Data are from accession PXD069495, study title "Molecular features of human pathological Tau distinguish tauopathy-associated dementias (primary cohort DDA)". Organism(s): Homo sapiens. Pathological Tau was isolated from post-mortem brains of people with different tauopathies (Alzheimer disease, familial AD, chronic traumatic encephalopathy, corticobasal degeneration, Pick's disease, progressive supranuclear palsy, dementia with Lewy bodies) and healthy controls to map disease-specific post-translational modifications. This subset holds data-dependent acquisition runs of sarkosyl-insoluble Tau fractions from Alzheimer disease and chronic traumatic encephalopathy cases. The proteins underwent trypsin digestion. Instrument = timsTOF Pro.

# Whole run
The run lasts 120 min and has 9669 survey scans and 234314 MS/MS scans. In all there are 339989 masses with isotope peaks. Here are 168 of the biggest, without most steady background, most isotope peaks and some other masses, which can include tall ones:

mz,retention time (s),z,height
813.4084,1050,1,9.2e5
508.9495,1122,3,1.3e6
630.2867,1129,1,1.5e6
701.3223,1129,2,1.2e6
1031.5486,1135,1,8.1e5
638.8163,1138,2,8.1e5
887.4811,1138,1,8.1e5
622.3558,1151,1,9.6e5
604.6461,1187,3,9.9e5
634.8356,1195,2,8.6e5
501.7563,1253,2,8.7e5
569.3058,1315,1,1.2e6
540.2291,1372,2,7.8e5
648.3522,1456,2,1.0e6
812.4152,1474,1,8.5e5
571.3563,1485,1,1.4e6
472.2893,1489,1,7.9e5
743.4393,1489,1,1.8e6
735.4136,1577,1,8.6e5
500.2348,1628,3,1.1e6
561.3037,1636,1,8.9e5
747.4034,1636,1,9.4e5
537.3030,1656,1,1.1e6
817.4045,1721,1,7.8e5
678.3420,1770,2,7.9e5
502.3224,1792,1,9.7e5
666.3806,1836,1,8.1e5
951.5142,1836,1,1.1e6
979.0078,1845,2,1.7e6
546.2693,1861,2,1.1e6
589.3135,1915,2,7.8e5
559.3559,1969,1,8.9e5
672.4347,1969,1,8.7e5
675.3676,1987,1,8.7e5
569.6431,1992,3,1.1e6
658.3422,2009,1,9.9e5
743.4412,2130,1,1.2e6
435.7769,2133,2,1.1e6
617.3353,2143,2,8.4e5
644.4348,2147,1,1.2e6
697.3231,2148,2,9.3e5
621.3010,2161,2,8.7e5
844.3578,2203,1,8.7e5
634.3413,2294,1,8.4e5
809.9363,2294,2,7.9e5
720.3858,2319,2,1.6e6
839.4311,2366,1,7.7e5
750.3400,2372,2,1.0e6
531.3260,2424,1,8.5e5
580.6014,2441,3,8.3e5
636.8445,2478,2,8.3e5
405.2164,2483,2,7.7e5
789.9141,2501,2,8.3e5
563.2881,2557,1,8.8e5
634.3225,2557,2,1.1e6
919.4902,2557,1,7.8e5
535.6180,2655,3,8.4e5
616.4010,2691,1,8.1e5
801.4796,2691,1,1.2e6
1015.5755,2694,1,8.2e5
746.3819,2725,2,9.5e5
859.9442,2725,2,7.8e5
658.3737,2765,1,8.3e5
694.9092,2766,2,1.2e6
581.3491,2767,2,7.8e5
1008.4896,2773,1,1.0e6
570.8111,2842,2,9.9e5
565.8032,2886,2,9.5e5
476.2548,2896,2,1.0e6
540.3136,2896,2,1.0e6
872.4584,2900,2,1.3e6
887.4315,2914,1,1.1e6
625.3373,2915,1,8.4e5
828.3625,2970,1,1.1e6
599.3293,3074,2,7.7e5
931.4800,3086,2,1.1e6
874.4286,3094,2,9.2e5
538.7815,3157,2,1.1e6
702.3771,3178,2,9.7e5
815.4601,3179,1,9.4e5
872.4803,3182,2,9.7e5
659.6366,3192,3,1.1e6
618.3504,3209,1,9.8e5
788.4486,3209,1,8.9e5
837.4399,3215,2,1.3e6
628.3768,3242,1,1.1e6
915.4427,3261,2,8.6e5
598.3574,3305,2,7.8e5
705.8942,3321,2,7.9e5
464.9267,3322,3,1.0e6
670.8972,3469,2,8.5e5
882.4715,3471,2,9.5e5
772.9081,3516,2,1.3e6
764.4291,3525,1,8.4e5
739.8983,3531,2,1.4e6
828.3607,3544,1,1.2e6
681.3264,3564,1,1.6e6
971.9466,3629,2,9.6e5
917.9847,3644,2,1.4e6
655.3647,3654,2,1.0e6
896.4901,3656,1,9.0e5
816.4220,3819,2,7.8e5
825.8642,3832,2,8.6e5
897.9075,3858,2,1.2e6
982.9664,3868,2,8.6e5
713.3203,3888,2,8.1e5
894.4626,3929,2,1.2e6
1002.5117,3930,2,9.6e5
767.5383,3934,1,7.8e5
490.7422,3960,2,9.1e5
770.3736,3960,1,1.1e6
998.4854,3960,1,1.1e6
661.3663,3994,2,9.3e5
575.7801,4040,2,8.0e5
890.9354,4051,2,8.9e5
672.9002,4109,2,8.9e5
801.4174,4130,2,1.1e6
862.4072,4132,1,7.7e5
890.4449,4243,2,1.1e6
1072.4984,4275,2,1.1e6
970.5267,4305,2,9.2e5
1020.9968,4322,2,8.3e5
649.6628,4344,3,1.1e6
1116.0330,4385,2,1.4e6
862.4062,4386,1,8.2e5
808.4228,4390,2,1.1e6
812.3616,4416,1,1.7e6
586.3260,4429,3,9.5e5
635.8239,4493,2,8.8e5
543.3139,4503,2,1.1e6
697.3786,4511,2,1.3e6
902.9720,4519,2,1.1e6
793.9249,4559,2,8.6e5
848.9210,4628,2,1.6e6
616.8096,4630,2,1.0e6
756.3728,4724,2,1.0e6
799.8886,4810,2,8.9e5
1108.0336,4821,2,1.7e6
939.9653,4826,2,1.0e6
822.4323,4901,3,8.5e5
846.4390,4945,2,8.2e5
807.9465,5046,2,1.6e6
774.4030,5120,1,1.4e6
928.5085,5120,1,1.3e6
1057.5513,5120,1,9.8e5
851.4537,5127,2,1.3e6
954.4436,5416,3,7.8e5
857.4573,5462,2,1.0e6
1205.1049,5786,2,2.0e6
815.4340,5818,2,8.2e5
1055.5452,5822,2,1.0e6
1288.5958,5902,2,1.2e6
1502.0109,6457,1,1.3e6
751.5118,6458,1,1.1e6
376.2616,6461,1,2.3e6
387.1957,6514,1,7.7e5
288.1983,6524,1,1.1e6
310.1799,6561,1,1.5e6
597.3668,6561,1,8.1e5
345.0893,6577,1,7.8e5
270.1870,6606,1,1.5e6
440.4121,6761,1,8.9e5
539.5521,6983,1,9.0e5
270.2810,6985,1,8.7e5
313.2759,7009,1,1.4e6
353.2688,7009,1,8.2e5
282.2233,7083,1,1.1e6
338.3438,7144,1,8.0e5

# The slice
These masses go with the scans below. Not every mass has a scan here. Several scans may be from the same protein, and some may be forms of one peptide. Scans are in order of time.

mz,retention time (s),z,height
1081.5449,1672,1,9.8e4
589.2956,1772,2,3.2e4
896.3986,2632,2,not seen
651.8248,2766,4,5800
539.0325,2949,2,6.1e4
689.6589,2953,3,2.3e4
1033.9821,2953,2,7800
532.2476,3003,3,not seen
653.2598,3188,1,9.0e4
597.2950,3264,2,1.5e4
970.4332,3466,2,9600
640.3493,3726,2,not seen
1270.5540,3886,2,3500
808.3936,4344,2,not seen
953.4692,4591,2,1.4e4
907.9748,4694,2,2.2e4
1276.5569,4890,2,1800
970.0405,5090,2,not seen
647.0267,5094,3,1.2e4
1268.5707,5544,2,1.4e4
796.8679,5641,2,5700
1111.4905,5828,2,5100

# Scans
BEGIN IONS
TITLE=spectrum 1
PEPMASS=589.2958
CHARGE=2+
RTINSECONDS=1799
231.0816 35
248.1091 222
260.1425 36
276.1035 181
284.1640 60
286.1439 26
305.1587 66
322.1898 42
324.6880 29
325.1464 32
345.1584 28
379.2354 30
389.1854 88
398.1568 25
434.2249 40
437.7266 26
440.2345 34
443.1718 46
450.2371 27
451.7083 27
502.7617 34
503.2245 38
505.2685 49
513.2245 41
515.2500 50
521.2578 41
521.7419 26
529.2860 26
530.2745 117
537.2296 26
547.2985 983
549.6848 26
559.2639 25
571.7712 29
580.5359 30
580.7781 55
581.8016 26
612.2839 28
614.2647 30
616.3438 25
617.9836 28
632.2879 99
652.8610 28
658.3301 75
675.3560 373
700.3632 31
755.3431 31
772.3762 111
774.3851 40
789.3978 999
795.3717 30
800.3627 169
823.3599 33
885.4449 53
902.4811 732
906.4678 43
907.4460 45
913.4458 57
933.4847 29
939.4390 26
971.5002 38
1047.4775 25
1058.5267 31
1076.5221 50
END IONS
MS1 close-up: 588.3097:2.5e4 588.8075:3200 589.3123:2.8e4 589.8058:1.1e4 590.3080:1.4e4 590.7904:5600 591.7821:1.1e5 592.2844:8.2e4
Proposed peptide: TC[Propionamide]INQPQFR [0.99]
Source protein: Elongation factor 1-gamma (EEF1G, P26641)
Interpreted peaks: {"y2": 322.19, "y3": 450.24, "y4": 547.30, "y5": 675.36, "y6": 789.40, "y7": 902.48, "y8": 1076.52, "b2": 276.10, "b3": 389.19, "b4": 503.22, "y2-17": 305.16, "y4-18": 529.29, "y4-17": 530.27, "y5-17": 658.33, "y6-17": 772.38, "y7-17": 885.44, "b5-17": 614.26, "a2": 248.11, "precursor-17^2": 580.78}

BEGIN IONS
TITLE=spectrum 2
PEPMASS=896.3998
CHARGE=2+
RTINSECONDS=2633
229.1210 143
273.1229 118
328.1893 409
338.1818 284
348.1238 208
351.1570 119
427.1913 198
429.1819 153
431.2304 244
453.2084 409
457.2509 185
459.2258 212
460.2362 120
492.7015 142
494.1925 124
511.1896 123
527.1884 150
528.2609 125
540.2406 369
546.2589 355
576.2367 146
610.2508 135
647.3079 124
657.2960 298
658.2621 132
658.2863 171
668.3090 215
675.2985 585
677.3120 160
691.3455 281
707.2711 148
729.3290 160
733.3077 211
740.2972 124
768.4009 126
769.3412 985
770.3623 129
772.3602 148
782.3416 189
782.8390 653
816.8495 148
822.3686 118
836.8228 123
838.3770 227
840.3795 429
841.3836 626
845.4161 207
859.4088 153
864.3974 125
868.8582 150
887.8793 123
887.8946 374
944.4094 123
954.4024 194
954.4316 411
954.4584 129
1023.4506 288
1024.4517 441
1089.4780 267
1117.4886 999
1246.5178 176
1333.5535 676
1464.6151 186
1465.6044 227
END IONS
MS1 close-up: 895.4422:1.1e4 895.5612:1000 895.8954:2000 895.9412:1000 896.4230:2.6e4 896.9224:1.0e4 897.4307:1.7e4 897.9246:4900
Proposed peptide: VEVMSEYNATQSDYR [0.99]
Source protein: Syntaxin-1A (STX1A, Q16623)
Interpreted peaks: {"y2": 338.18, "y3": 453.21, "y4": 540.24, "y5": 668.31, "y6": 769.34, "y7": 840.38, "y8": 954.43, "y9": 1117.49, "y10": 1246.52, "y11": 1333.55, "y12": 1464.62, "y13^2": 782.34, "b2": 229.12, "b3": 328.19, "b4": 459.23, "b5": 546.26, "b6": 675.30, "b7": 838.38, "b9": 1023.45, "y7-18": 822.37, "y11-18^2": 658.29, "b6-18": 657.30, "a4": 431.23, "a6": 647.31, "precursor-17^2": 887.88, "int MSE": 348.12}

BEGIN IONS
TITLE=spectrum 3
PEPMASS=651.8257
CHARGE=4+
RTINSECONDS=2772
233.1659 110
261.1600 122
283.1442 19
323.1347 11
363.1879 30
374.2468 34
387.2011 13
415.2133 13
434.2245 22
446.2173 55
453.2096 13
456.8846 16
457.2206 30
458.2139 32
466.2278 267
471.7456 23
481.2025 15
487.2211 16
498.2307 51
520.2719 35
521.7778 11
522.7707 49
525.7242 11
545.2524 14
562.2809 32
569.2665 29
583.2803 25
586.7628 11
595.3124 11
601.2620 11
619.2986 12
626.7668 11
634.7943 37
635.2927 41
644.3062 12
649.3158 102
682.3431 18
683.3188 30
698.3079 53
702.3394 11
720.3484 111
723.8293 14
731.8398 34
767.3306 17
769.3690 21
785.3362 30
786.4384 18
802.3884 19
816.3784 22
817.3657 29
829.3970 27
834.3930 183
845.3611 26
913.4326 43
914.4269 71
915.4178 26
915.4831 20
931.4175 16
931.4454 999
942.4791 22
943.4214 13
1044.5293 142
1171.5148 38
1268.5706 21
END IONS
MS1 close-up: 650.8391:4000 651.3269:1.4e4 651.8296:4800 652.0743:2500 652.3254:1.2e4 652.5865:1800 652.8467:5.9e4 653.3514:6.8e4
Proposed peptide: TVTIENHPHLPPPPMC[Propionamide]SVHPC[Propionamide]R [0.90]
Source protein: Ubiquitin-like-conjugating enzyme ATG3 (ATG3, Q9NT62)
Interpreted peaks: {"y3": 446.22, "y4": 583.28, "y5": 682.34, "y6": 769.37, "y7": 943.42, "y9": 1171.51, "y10": 1268.57, "y10^2": 634.79, "y11^2": 683.32, "y12^2": 731.84, "b19^3": 720.35, "y10^2 M+1": 635.29}

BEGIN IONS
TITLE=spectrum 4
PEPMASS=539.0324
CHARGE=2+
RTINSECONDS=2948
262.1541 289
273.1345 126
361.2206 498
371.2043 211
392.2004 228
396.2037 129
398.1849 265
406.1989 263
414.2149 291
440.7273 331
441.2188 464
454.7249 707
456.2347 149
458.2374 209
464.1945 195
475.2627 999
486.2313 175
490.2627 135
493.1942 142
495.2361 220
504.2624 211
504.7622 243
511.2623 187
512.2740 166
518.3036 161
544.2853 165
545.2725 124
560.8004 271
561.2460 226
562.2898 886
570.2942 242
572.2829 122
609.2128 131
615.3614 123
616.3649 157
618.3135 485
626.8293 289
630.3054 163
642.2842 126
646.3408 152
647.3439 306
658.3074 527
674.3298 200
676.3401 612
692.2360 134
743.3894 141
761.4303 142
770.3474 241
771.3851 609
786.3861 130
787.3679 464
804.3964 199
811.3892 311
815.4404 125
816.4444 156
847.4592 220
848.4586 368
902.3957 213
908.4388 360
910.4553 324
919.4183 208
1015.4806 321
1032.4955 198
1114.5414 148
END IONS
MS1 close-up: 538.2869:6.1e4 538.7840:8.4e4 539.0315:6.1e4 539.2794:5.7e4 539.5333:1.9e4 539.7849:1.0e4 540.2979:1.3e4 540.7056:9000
Proposed peptide: no confident match
Some peaks fit a peptide that may have been co-isolated: IPPYHYIHVLDQNSNVSR/4 at m/z 538.78, with y3 361.22, y4 475.26, y6 676.34, b6 771.39, y7 804.40, y8 919.42

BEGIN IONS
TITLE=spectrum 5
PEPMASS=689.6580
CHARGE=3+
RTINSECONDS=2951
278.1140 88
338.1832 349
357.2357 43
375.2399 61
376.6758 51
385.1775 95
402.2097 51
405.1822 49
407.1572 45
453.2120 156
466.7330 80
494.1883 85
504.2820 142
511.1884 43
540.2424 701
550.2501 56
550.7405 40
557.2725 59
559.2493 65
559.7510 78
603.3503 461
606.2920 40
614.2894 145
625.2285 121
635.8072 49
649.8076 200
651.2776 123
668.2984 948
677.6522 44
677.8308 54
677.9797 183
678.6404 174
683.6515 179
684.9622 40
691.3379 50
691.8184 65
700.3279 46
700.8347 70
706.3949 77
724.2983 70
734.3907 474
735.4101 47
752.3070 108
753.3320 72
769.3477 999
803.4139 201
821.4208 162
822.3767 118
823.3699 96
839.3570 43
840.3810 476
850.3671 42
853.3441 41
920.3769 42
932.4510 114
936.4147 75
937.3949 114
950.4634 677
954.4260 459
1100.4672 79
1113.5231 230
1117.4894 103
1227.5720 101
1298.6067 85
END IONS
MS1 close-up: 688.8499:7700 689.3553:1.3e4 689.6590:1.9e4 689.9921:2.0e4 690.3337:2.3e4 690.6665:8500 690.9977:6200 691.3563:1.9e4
Compared with scan 2, this peptide measures about 275.17 Da heavier. Recurring here: that scan's y2, y3, y4, y5, y6, y7, y8 and y9. Moved by the same mass: that scan's b2 to 504.28 (b4 here), b3 to 603.35 (b5 here), b4 to 734.39 (b6 here), b5 to 821.42 (b7 here), b6 to 950.46 (b8 here).
Proposed peptide: KFVEVMSEYNATQSDYR [0.99]
Source protein: Syntaxin-1A (STX1A, Q16623)
Interpreted peaks: {"y2": 338.18, "y3": 453.21, "y4": 540.24, "y5": 668.30, "y6": 769.35, "y6^2": 385.18, "y7": 840.38, "y8": 954.43, "y9": 1117.49, "y9^2": 559.25, "b3": 375.24, "b4": 504.28, "b5": 603.35, "b6": 734.39, "b7": 821.42, "b8": 950.46, "b9": 1113.52, "b9^2": 557.27, "b10": 1227.57, "b10^2": 614.29, "b11": 1298.61, "b11^2": 649.81, "b12^2": 700.33, "y5-17": 651.28, "y7-18": 822.38, "y8-18": 936.41, "y8-17": 937.39, "y9-17": 1100.47, "y9-18^2": 550.25, "y9-17^2": 550.74, "y12-17^2": 724.30, "b7-18": 803.41, "b7-18^2": 402.21, "b8-18": 932.45, "b8-18^2": 466.73, "b12-17^2": 691.82, "a6": 706.39, "precursor-18^3": 683.65, "int YN": 278.11, "int EYN": 407.16, "int SEYN": 494.19, "int MSEY": 511.19, "y9^2 M+1": 559.75, "b12^2 M+1": 700.83}

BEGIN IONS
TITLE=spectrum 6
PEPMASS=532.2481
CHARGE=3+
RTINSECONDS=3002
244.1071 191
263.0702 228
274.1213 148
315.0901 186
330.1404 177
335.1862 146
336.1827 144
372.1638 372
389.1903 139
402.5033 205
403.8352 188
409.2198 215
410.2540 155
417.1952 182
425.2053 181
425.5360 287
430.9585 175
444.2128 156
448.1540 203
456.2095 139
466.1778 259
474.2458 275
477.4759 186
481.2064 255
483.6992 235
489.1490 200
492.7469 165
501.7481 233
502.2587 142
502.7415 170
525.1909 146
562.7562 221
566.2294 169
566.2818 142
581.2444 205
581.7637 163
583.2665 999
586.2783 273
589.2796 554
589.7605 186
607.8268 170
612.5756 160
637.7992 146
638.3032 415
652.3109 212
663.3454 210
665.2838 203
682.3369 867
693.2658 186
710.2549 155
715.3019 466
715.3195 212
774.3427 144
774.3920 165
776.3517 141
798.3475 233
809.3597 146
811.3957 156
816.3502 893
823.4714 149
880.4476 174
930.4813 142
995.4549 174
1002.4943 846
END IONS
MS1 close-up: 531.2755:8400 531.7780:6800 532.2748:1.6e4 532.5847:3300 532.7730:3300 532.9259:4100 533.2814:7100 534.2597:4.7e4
Proposed peptide: SFHVEDTPVC[Propionamide]FSR [0.99]
Source protein: Adenomatous polyposis coli protein (APC, P25054)
Interpreted peaks: {"y3": 409.22, "y4": 583.27, "y5": 682.34, "y7": 880.45, "y8": 995.45, "y9^2": 562.76, "b3": 372.16, "b6": 715.30, "b7": 816.35, "y4-17": 566.23, "b7-18": 798.35, "int HVED": 481.21}

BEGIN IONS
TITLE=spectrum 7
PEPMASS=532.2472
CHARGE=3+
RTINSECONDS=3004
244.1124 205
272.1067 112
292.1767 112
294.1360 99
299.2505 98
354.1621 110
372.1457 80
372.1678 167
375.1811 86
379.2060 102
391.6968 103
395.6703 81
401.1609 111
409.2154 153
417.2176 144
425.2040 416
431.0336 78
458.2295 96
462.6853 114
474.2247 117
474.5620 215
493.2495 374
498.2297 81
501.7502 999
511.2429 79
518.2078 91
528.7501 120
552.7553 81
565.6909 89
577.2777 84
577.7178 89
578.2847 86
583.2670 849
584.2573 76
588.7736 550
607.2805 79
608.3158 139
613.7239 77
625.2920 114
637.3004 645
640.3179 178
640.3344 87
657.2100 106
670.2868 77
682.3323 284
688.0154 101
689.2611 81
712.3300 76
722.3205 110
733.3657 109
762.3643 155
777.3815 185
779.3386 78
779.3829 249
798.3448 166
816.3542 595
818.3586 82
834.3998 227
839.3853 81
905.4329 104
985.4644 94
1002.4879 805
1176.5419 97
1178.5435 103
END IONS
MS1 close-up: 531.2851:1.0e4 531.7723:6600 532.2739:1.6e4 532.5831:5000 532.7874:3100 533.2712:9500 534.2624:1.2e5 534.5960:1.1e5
The same precursor as scan 6 and at about the same time. The peaks in common include that scan's b3, b7, y3, y4 and y5.
Proposed peptide: SFHVEDTPVC[Propionamide]FSR [0.99]
Source protein: Adenomatous polyposis coli protein (APC, P25054)
Interpreted peaks: {"y3": 409.22, "y4": 583.27, "y5": 682.33, "y6": 779.38, "y8^2": 498.23, "b3": 372.17, "b7": 816.35, "y6-17": 762.36, "b3-18": 354.16, "b7-18": 798.34}

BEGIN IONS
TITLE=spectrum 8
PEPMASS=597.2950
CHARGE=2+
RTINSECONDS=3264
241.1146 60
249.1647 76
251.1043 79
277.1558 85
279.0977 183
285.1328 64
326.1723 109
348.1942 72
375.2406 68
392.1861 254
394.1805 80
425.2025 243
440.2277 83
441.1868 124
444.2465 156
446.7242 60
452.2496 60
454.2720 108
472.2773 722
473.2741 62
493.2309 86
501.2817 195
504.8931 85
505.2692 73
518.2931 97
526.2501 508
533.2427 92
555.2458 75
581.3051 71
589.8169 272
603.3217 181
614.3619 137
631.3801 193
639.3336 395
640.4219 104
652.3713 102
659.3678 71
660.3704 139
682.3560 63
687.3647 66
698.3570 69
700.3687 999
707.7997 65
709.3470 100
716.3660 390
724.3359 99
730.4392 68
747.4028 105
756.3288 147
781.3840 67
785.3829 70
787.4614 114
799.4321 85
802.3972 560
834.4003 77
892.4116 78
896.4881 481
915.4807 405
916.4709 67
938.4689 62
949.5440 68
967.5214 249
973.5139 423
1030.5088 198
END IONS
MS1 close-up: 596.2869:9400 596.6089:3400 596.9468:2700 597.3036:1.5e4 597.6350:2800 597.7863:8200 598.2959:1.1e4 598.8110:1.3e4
Proposed peptide: YDLYITYDK [0.99]
Source protein: Ubiquitin-like-conjugating enzyme ATG3 (ATG3, Q9NT62)
Interpreted peaks: {"y3": 425.20, "y4": 526.25, "y5": 639.33, "y6": 802.40, "y7": 915.48, "y8": 1030.51, "b2": 279.10, "b4": 555.25, "a2": 251.10, "int ITYD": 493.23}

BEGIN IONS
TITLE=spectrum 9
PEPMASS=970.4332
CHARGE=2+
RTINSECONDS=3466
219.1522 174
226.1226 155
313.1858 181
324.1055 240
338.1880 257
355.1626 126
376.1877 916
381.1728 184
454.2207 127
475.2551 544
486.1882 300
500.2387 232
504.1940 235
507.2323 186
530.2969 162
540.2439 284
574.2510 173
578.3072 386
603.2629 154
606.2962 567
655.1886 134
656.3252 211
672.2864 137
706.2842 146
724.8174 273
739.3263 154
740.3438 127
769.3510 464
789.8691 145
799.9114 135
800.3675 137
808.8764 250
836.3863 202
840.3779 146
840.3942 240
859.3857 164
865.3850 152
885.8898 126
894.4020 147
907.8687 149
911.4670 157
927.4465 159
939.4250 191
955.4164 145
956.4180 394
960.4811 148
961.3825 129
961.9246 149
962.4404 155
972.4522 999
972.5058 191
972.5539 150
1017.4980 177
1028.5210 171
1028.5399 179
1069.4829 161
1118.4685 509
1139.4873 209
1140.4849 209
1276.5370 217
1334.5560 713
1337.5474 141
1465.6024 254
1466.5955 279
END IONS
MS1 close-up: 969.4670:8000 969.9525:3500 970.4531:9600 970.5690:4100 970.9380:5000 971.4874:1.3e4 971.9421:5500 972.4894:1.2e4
Compared with scan 5, this peptide measures about 127.10 Da lighter. Recurring here: that scan's y2, y4, y6 and y7.
Proposed peptide: FVEVMSEYN[Deamidated]ATQSDYR [0.99]
Source protein: Syntaxin-1A (STX1A, Q16623)
Interpreted peaks: {"y2": 338.19, "y4": 540.24, "y6": 769.35, "y7": 840.38, "y8": 955.42, "y9": 1118.47, "y11": 1334.56, "y12": 1465.60, "b3": 376.19, "b4": 475.26, "b5": 606.30, "a2": 219.15, "a5": 578.31, "precursor-17^2": 961.92, "y12 M+1": 1466.60}

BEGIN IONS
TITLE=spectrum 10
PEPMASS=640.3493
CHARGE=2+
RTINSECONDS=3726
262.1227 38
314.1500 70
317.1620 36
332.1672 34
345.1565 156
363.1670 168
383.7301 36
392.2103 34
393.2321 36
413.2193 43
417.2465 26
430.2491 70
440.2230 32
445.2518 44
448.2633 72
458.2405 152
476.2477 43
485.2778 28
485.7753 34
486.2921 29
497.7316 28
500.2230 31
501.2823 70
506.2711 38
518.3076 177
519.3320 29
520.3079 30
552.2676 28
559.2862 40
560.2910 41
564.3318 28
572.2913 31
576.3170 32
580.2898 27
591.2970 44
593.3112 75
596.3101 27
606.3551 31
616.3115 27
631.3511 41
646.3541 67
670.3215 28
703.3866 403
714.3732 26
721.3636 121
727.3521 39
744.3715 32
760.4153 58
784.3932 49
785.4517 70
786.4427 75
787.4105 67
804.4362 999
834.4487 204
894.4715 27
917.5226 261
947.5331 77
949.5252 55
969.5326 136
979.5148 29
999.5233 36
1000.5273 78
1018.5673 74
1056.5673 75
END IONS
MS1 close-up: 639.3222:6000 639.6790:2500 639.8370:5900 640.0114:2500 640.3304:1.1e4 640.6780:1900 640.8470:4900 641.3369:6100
Proposed peptide: GGFTITGQPVFR [0.90]
Source protein: a variant or close relative of Sodium/calcium exchanger 1 (SLC8A1, P32418)
Interpreted peaks: {"y4": 518.31, "y6": 703.39, "y7": 804.44, "y8": 917.52, "y9": 1018.57, "b3": 262.12, "b4": 363.17, "b5": 476.25, "y4-17": 501.28, "y7-17": 787.41, "b4-18": 345.16, "b5-18": 458.24, "b6-18": 559.29, "b7-18": 616.31, "b8-18": 744.37}
Probably co-isolated: VTMILQSPSFR/2 at m/z 639.86, with y4 506.27, y6 721.36, y7 834.45, y8 947.53

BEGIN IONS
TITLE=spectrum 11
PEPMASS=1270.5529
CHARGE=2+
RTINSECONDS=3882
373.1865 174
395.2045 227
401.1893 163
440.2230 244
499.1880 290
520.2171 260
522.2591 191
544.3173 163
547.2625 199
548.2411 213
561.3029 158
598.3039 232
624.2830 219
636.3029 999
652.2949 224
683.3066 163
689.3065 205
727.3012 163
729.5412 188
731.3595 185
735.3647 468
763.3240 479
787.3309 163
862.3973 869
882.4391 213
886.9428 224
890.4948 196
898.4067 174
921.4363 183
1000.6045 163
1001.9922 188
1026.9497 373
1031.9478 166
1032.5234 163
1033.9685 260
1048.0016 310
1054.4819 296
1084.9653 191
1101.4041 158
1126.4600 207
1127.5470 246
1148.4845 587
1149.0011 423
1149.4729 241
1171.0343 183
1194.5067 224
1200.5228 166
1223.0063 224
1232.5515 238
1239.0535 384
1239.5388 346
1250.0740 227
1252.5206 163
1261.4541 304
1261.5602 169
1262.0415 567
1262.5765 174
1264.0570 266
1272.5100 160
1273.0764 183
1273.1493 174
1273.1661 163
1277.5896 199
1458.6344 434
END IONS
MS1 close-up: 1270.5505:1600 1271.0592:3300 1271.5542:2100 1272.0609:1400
Proposed peptide: IMQSSSEVGYDAM[Oxidation]AGDFVNM[Oxidation]VEK [0.99]
Source protein: 60 kDa heat shock protein, mitochondrial (HSPD1, P10809)
Interpreted peaks: {"y4": 522.26, "y5": 636.30, "y6": 735.36, "y7": 882.44, "y9": 1054.48, "y13": 1458.63, "y21^2": 1148.48, "b3": 373.19, "b5": 547.26, "b7": 763.32, "b8": 862.40, "y19-18^2": 1031.95, "precursor-18^2": 1261.56, "precursor-17^2": 1262.04}

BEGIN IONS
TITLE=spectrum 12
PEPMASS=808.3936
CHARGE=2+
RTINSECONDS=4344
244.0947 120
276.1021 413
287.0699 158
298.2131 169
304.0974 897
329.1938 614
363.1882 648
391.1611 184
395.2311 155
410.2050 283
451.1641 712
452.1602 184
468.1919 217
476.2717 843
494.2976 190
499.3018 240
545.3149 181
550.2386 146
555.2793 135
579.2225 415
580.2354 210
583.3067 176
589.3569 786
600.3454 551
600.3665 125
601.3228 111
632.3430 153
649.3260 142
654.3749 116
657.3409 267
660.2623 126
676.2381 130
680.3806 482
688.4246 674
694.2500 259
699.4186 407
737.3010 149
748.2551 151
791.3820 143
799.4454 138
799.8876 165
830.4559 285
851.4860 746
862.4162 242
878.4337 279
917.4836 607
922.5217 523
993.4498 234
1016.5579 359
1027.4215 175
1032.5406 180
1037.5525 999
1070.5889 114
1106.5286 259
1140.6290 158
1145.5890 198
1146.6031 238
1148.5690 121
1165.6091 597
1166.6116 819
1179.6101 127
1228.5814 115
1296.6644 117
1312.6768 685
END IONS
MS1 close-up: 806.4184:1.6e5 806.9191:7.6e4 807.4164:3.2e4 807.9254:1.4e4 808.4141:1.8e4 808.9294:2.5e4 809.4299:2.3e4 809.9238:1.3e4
Proposed peptide: C[Propionamide]EFQDAYVLLSEK [0.99]
Source protein: 60 kDa heat shock protein, mitochondrial (HSPD1, P10809)
Interpreted peaks: {"y3": 363.19, "y4": 476.27, "y5": 589.36, "y6": 688.42, "y7": 851.49, "y8": 922.52, "y9": 1037.55, "y10": 1165.61, "y10^2": 583.31, "y11": 1312.68, "b2": 304.10, "b3": 451.16, "b4": 579.22, "b5": 694.25, "b8": 1027.42, "b5-18": 676.24, "b6-17": 748.26, "a2": 276.10, "int QD": 244.09, "int FQD": 391.16, "y10 M+1": 1166.61}
Probably co-isolated: TLSGLEVSMVTAVPGR/2 at m/z 808.94, with y3 329.19, y5 499.30, y6 600.35, b6 601.32, y7 699.42, y8 830.46, y9 917.48, y10 1016.56

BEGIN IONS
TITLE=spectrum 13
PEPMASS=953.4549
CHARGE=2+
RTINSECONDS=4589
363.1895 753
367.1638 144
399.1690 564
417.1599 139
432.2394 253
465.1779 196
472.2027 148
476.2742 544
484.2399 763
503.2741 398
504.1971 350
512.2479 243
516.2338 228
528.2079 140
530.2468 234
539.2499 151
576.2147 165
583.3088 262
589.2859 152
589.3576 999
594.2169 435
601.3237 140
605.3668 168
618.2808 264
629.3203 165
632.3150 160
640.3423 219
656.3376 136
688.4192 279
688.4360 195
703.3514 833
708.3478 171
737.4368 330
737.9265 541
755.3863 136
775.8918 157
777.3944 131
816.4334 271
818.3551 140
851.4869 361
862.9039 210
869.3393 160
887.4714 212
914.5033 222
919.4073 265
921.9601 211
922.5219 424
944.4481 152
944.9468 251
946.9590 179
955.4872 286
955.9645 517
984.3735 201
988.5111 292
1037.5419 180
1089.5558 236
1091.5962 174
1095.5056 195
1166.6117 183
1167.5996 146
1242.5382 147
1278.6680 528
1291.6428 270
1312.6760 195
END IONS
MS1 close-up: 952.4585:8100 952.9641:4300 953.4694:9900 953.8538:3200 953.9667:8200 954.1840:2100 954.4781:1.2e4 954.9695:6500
Compared with scan 12, the neutral mass is about 290.12 Da heavier. Shared peaks include that scan's y4, y5, y6, y7, y8, y9, y10^2 and y11. Moved by the same mass: scan 12's b2 to 594.22 (b5 here), b4 to 869.34 (b7 here), b5 to 984.37 (b8 here).
Proposed peptide: GQKC[Trioxidation]EFQDAYVLLSEK [0.60]
Source protein: 60 kDa heat shock protein, mitochondrial (HSPD1, P10809), if the peptide is right
Interpreted peaks: {"y3": 363.19, "y4": 476.27, "y5": 589.36, "y6": 688.42, "y7": 851.49, "y8": 922.52, "y9": 1037.54, "y10^2": 583.31, "y11": 1312.68, "b4": 465.18, "b5": 594.22, "b7": 869.34, "b8": 984.37, "b9^2": 528.21, "b5-18": 576.21, "precursor-18^2": 944.45, "precursor-17^2": 944.95}

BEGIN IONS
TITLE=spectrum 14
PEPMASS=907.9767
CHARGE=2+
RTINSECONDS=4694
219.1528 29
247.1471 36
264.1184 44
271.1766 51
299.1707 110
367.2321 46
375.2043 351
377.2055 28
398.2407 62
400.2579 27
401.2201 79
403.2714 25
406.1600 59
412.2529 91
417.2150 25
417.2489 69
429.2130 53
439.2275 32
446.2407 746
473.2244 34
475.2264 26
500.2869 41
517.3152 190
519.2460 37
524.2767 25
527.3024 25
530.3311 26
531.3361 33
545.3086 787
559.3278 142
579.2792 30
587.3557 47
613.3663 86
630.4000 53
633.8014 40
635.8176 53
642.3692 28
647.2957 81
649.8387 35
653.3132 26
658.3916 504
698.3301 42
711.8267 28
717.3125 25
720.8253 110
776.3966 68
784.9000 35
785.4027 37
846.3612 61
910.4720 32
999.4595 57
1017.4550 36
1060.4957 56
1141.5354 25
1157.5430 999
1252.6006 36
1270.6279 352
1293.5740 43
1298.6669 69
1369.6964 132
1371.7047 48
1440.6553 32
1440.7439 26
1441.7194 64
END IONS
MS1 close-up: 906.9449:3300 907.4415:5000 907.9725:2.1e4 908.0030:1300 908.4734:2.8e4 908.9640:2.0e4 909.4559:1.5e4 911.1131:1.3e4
Proposed peptide: FVQAVIPTIEYDYTR [0.99]
Source protein: Ubiquitin-like-conjugating enzyme ATG3 (ATG3, Q9NT62)
Interpreted peaks: {"y3": 439.23, "y5": 717.31, "y6": 846.36, "y8": 1060.50, "y9": 1157.54, "y9^2": 579.28, "y10": 1270.63, "y10^2": 635.82, "y11": 1369.70, "y12": 1440.74, "y13^2": 784.90, "b2": 247.15, "b3": 375.20, "b4": 446.24, "b5": 545.31, "b6": 658.39, "y10-18": 1252.60, "y13-17^2": 776.40, "b4-17": 429.21, "b5-18": 527.30, "a2": 219.15, "a5": 517.32, "a6": 630.40, "int VQA": 299.17, "int VQAV": 398.24, "int QAVI": 412.25, "y13^2 M+1": 785.40}
Probably co-isolated: ELTEEKESAFEFLSSA/2 at m/z 908.93, with y3 264.12, y4 377.21, b4 473.22, y6 653.31, b11 1293.57, b12 1440.66

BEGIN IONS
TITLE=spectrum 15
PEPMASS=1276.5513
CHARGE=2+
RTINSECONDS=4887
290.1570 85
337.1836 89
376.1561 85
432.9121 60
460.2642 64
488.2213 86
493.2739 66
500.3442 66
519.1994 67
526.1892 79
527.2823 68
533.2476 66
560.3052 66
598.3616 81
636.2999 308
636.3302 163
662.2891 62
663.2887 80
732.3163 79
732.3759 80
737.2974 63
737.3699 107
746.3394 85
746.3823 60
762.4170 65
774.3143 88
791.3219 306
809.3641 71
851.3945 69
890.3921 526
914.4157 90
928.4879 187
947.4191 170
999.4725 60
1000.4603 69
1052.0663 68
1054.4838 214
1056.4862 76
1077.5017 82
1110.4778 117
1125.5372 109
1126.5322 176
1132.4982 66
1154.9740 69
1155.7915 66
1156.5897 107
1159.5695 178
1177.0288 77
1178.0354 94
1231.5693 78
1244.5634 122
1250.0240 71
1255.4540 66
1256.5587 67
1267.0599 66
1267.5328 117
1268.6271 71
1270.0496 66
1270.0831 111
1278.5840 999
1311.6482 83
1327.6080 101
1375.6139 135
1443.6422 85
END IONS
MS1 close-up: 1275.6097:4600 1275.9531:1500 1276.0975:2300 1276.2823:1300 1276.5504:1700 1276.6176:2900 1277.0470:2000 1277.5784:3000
Proposed peptide: [Formyl]-IMQSSSEVGYDAMAGDFVNM[Oxidation]VEK [0.90]
Source protein: 60 kDa heat shock protein, mitochondrial (HSPD1, P10809)
Interpreted peaks: {"y5": 636.30, "y9": 1054.48, "y10": 1125.54, "y11": 1256.56, "y12": 1327.61, "b4": 488.22, "b6": 662.29, "b7": 791.32, "b8": 890.39, "b9": 947.42, "b10": 1110.48, "precursor-18^2": 1267.53, "int M[Oxidation]VE": 376.16}

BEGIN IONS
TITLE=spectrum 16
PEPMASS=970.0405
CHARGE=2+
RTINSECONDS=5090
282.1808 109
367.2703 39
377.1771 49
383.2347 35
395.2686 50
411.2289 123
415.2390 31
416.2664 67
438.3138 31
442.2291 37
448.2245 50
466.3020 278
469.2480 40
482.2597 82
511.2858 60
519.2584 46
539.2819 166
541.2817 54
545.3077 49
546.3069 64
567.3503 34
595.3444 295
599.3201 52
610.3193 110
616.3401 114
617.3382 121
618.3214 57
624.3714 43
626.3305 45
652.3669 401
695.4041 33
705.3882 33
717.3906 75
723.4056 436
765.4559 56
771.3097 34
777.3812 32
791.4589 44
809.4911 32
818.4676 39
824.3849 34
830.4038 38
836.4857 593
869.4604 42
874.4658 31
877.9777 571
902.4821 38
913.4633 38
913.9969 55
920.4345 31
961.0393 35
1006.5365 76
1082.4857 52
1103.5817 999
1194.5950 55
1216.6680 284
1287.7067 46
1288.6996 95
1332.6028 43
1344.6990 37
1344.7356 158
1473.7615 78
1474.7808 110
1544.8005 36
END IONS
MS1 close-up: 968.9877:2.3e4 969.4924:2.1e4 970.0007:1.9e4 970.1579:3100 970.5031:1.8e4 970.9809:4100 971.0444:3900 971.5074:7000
Proposed peptide: IAPLAEGALPYNLAELQR [0.99]
Source protein: Electrogenic aspartate/glutamate antiporter SLC25A12, mitochondrial (SLC25A12, O75746)
Interpreted peaks: {"y3": 416.27, "y4": 545.31, "y5": 616.34, "y8": 1006.54, "y9": 1103.58, "y10": 1216.67, "y11": 1287.71, "y12": 1344.74, "y13": 1473.76, "y14": 1544.80, "y16^2": 877.98, "b3": 282.18, "b4": 395.27, "b5": 466.30, "b6": 595.34, "b7": 652.37, "b8": 723.41, "b9": 836.49, "y5-17": 599.32, "y16-17^2": 869.46, "b8-18": 705.39, "b9-18": 818.47, "a4": 367.27, "a6": 567.35, "a7": 624.37, "a8": 695.40, "precursor-18^2": 961.04, "int AELQ": 442.23, "int PLAEGA": 539.28}

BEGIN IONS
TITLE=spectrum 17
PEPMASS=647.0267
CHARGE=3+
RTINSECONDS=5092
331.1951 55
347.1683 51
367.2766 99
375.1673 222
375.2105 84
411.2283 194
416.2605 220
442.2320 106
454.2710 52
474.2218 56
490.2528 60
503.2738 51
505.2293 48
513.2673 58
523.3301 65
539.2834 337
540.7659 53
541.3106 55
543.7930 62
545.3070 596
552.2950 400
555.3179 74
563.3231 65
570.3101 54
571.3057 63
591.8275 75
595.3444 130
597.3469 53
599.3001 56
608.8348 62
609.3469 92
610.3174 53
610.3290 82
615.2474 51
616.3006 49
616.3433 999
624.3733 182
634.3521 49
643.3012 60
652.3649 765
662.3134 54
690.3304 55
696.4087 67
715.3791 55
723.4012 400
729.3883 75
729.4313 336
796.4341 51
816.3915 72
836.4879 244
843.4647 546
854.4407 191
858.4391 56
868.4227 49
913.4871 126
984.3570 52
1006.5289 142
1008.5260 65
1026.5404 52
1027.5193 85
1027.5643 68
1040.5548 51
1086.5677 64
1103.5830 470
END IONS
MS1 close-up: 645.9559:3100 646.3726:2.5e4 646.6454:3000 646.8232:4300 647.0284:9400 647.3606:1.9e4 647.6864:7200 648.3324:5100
The same neutral mass as scan 16, in a different charge state and at about the same time. The peaks in common include that scan's b7, b8, b9, y3, y4, y5, y8 and y9.
Proposed peptide: IAPLAEGALPYNLAELQR [0.99]
Source protein: Electrogenic aspartate/glutamate antiporter SLC25A12, mitochondrial (SLC25A12, O75746)
Interpreted peaks: {"y3": 416.26, "y4": 545.31, "y5": 616.34, "y6": 729.43, "y7": 843.46, "y8": 1006.53, "y9": 1103.58, "y9^2": 552.30, "y10^2": 608.83, "y17^2": 913.49, "b6": 595.34, "b7": 652.36, "b8": 723.40, "b9": 836.49, "y9-17": 1086.57, "b7-18": 634.35, "a7": 624.37, "int PYN": 375.17, "int AELQ": 442.23, "int PLAEGA": 539.28}

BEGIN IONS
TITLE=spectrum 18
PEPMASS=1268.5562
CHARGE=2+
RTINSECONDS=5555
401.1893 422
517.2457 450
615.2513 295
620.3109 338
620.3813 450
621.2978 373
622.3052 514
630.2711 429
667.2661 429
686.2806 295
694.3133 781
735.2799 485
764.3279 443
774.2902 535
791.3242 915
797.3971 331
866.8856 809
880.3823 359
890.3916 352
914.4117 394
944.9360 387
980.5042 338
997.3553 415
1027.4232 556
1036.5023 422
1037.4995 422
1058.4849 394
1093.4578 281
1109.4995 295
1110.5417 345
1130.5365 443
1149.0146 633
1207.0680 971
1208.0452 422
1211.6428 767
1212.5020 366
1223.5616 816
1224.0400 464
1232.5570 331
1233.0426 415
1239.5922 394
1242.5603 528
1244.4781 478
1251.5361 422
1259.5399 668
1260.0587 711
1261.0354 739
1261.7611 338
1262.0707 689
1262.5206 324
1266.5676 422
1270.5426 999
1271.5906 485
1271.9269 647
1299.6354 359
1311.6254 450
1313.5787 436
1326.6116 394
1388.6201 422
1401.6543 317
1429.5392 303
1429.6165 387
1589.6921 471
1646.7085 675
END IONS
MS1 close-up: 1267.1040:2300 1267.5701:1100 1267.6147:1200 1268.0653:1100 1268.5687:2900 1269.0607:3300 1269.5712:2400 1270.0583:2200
Proposed peptide: [Formyl]-IMQSSSEVGYDAMAGDFVNMVEK [0.40]
Source protein: 60 kDa heat shock protein, mitochondrial (HSPD1, P10809), if the peptide is right
Interpreted peaks: {"y5": 620.31, "y12": 1311.63, "y14": 1589.69, "y15": 1646.71, "b3": 401.19, "b7": 791.32, "b8": 890.39, "y11-17": 1223.56, "b7-17": 774.29, "b10-17": 1093.46, "precursor-18^2": 1259.54, "precursor-17^2": 1260.06}

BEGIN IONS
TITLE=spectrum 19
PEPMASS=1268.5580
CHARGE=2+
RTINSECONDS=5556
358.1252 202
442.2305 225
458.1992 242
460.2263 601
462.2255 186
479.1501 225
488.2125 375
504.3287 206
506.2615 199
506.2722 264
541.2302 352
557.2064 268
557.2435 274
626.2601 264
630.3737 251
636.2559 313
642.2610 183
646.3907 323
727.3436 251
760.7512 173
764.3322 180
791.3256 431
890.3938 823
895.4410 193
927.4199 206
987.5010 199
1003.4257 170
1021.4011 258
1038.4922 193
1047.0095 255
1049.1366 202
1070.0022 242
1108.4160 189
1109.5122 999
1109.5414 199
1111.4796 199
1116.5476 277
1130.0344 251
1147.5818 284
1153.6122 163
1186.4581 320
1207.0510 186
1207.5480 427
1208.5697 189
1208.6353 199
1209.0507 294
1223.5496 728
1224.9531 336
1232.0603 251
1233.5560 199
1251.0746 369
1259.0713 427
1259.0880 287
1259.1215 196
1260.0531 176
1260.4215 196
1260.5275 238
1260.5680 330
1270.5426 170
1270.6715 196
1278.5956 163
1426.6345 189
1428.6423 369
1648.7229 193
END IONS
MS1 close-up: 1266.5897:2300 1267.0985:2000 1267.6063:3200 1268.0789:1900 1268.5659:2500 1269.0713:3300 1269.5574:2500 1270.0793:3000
Proposed peptide: [Formyl]-IMQSSSEVGYDAMAGDFVNMVEK [0.40]
Source protein: 60 kDa heat shock protein, mitochondrial (HSPD1, P10809), if the peptide is right
Interpreted peaks: {"y4": 506.26, "y9": 1038.49, "y10": 1109.54, "y13": 1426.63, "b4": 488.21, "b7": 791.33, "b8": 890.39, "y11-17": 1223.55, "b5-18": 557.24, "a4": 460.23, "precursor-17^2": 1260.05}

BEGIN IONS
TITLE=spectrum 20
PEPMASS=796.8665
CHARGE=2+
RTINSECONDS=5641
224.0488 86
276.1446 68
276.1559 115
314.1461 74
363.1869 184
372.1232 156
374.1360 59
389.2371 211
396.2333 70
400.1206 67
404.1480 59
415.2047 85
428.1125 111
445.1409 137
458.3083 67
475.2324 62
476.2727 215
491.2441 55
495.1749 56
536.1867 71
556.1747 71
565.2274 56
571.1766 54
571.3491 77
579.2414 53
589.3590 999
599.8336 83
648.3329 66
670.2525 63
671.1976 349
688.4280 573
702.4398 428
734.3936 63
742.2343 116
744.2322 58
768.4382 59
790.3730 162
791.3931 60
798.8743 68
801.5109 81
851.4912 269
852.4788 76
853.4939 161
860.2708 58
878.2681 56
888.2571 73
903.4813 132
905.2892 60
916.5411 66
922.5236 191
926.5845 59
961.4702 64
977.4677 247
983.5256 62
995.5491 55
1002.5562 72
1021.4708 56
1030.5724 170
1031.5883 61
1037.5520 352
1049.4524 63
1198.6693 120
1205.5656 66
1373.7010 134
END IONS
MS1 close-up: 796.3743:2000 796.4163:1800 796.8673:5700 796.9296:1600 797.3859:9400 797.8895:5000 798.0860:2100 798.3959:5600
Relative to scan 12, this peptide measures about 23.05 Da lighter. Recurring here: scan 12's y3, y4, y5, y6, y7, y8 and y9. Shifted by that mass: scan 12's b3 to 428.11, b4 to 556.17, b5 to 671.20.
Proposed peptide: C[Trioxidation]EFQDAYVLLSEK [0.85]
Source protein: 60 kDa heat shock protein, mitochondrial (HSPD1, P10809)
Interpreted peaks: {"y2": 276.16, "y3": 363.19, "y4": 476.27, "y5": 589.36, "y6": 688.43, "y7": 851.49, "y8": 922.52, "y9": 1037.55, "b3": 428.11, "b4": 556.17, "b5": 671.20, "b6": 742.23, "b7": 905.29, "y5-18": 571.35, "y11-17^2": 648.33, "a3": 400.12}

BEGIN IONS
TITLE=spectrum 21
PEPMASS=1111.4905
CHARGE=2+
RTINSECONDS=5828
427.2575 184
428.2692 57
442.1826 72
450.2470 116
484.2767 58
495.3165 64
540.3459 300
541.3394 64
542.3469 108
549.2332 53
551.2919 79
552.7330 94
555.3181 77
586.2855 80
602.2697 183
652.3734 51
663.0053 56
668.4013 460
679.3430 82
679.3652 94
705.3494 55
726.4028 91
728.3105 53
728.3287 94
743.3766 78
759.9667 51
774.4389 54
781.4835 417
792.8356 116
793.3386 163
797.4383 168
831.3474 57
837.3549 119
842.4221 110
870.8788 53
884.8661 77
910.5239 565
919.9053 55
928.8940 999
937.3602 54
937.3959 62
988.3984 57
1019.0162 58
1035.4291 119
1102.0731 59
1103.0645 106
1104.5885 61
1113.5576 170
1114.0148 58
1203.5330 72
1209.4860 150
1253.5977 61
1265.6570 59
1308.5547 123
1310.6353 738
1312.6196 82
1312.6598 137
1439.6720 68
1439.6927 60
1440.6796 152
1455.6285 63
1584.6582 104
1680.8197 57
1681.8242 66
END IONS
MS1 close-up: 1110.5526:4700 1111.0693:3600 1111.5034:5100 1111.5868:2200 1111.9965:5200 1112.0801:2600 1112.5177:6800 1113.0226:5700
Proposed peptide: VPAFEGDDGFC[Propionamide]VFESNAIAY [0.90]
Source protein: Elongation factor 1-gamma (EEF1G, P26641)
Interpreted peaks: {"y5": 551.29, "b8": 831.35, "b10": 1035.43, "b11": 1209.49, "b12": 1308.55, "b13": 1455.63, "b14": 1584.66}

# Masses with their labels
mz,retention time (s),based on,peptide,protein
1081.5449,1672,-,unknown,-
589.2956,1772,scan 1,TC[Propionamide]INQPQFR,EEF1G
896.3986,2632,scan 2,VEVMSEYNATQSDYR,STX1A
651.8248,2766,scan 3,TVTIENHPHLPPPPMC[Propionamide]SVHPC[Propionamide]R,ATG3
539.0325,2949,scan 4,unknown,-
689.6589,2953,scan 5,KFVEVMSEYNATQSDYR,STX1A
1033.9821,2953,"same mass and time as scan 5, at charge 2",KFVEVMSEYNATQSDYR,STX1A
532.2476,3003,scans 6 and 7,SFHVEDTPVC[Propionamide]FSR,APC
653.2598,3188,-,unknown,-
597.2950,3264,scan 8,YDLYITYDK,ATG3
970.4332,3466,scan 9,FVEVMSEYN[Deamidated]ATQSDYR,STX1A
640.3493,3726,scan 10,GGFTITGQPVFR,a variant or close relative of SLC8A1
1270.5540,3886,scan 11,IMQSSSEVGYDAM[Oxidation]AGDFVNM[Oxidation]VEK,HSPD1
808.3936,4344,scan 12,C[Propionamide]EFQDAYVLLSEK,HSPD1
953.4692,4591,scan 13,GQKC[Trioxidation]EFQDAYVLLSEK (uncertain),"HSPD1, if the peptide is right"
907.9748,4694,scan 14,FVQAVIPTIEYDYTR,ATG3
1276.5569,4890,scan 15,[Formyl]-IMQSSSEVGYDAMAGDFVNM[Oxidation]VEK,HSPD1
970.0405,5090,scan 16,IAPLAEGALPYNLAELQR,SLC25A12
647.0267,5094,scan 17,IAPLAEGALPYNLAELQR,SLC25A12
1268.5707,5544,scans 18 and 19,[Formyl]-IMQSSSEVGYDAMAGDFVNMVEK (only a guess),"HSPD1, if the peptide is right"
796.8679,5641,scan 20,C[Trioxidation]EFQDAYVLLSEK,HSPD1
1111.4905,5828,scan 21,VPAFEGDDGFC[Propionamide]VFESNAIAY,EEF1G

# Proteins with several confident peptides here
- Scans 1 and 21: 2 peptides of Elongation factor 1-gamma (EEF1G, P26641). These scans cover residues 58-77 and 193-201 of its 437 residues.
- Scans 2, 5 and 9: 3 peptides of Syntaxin-1A (STX1A, Q16623). These scans cover residues 126-142 of its 288 residues.
- Scans 3, 8 and 14: 3 peptides of Ubiquitin-like-conjugating enzyme ATG3 (ATG3, Q9NT62). These scans cover residues 200-208, 244-265 and 296-310 of its 314 residues.
- Scans 11, 12, 15 and 20: 2 peptides of 60 kDa heat shock protein, mitochondrial (HSPD1, P10809). These scans cover residues 237-249 and 494-516 of its 573 residues. Scans 13, 18 and 19 may belong here too.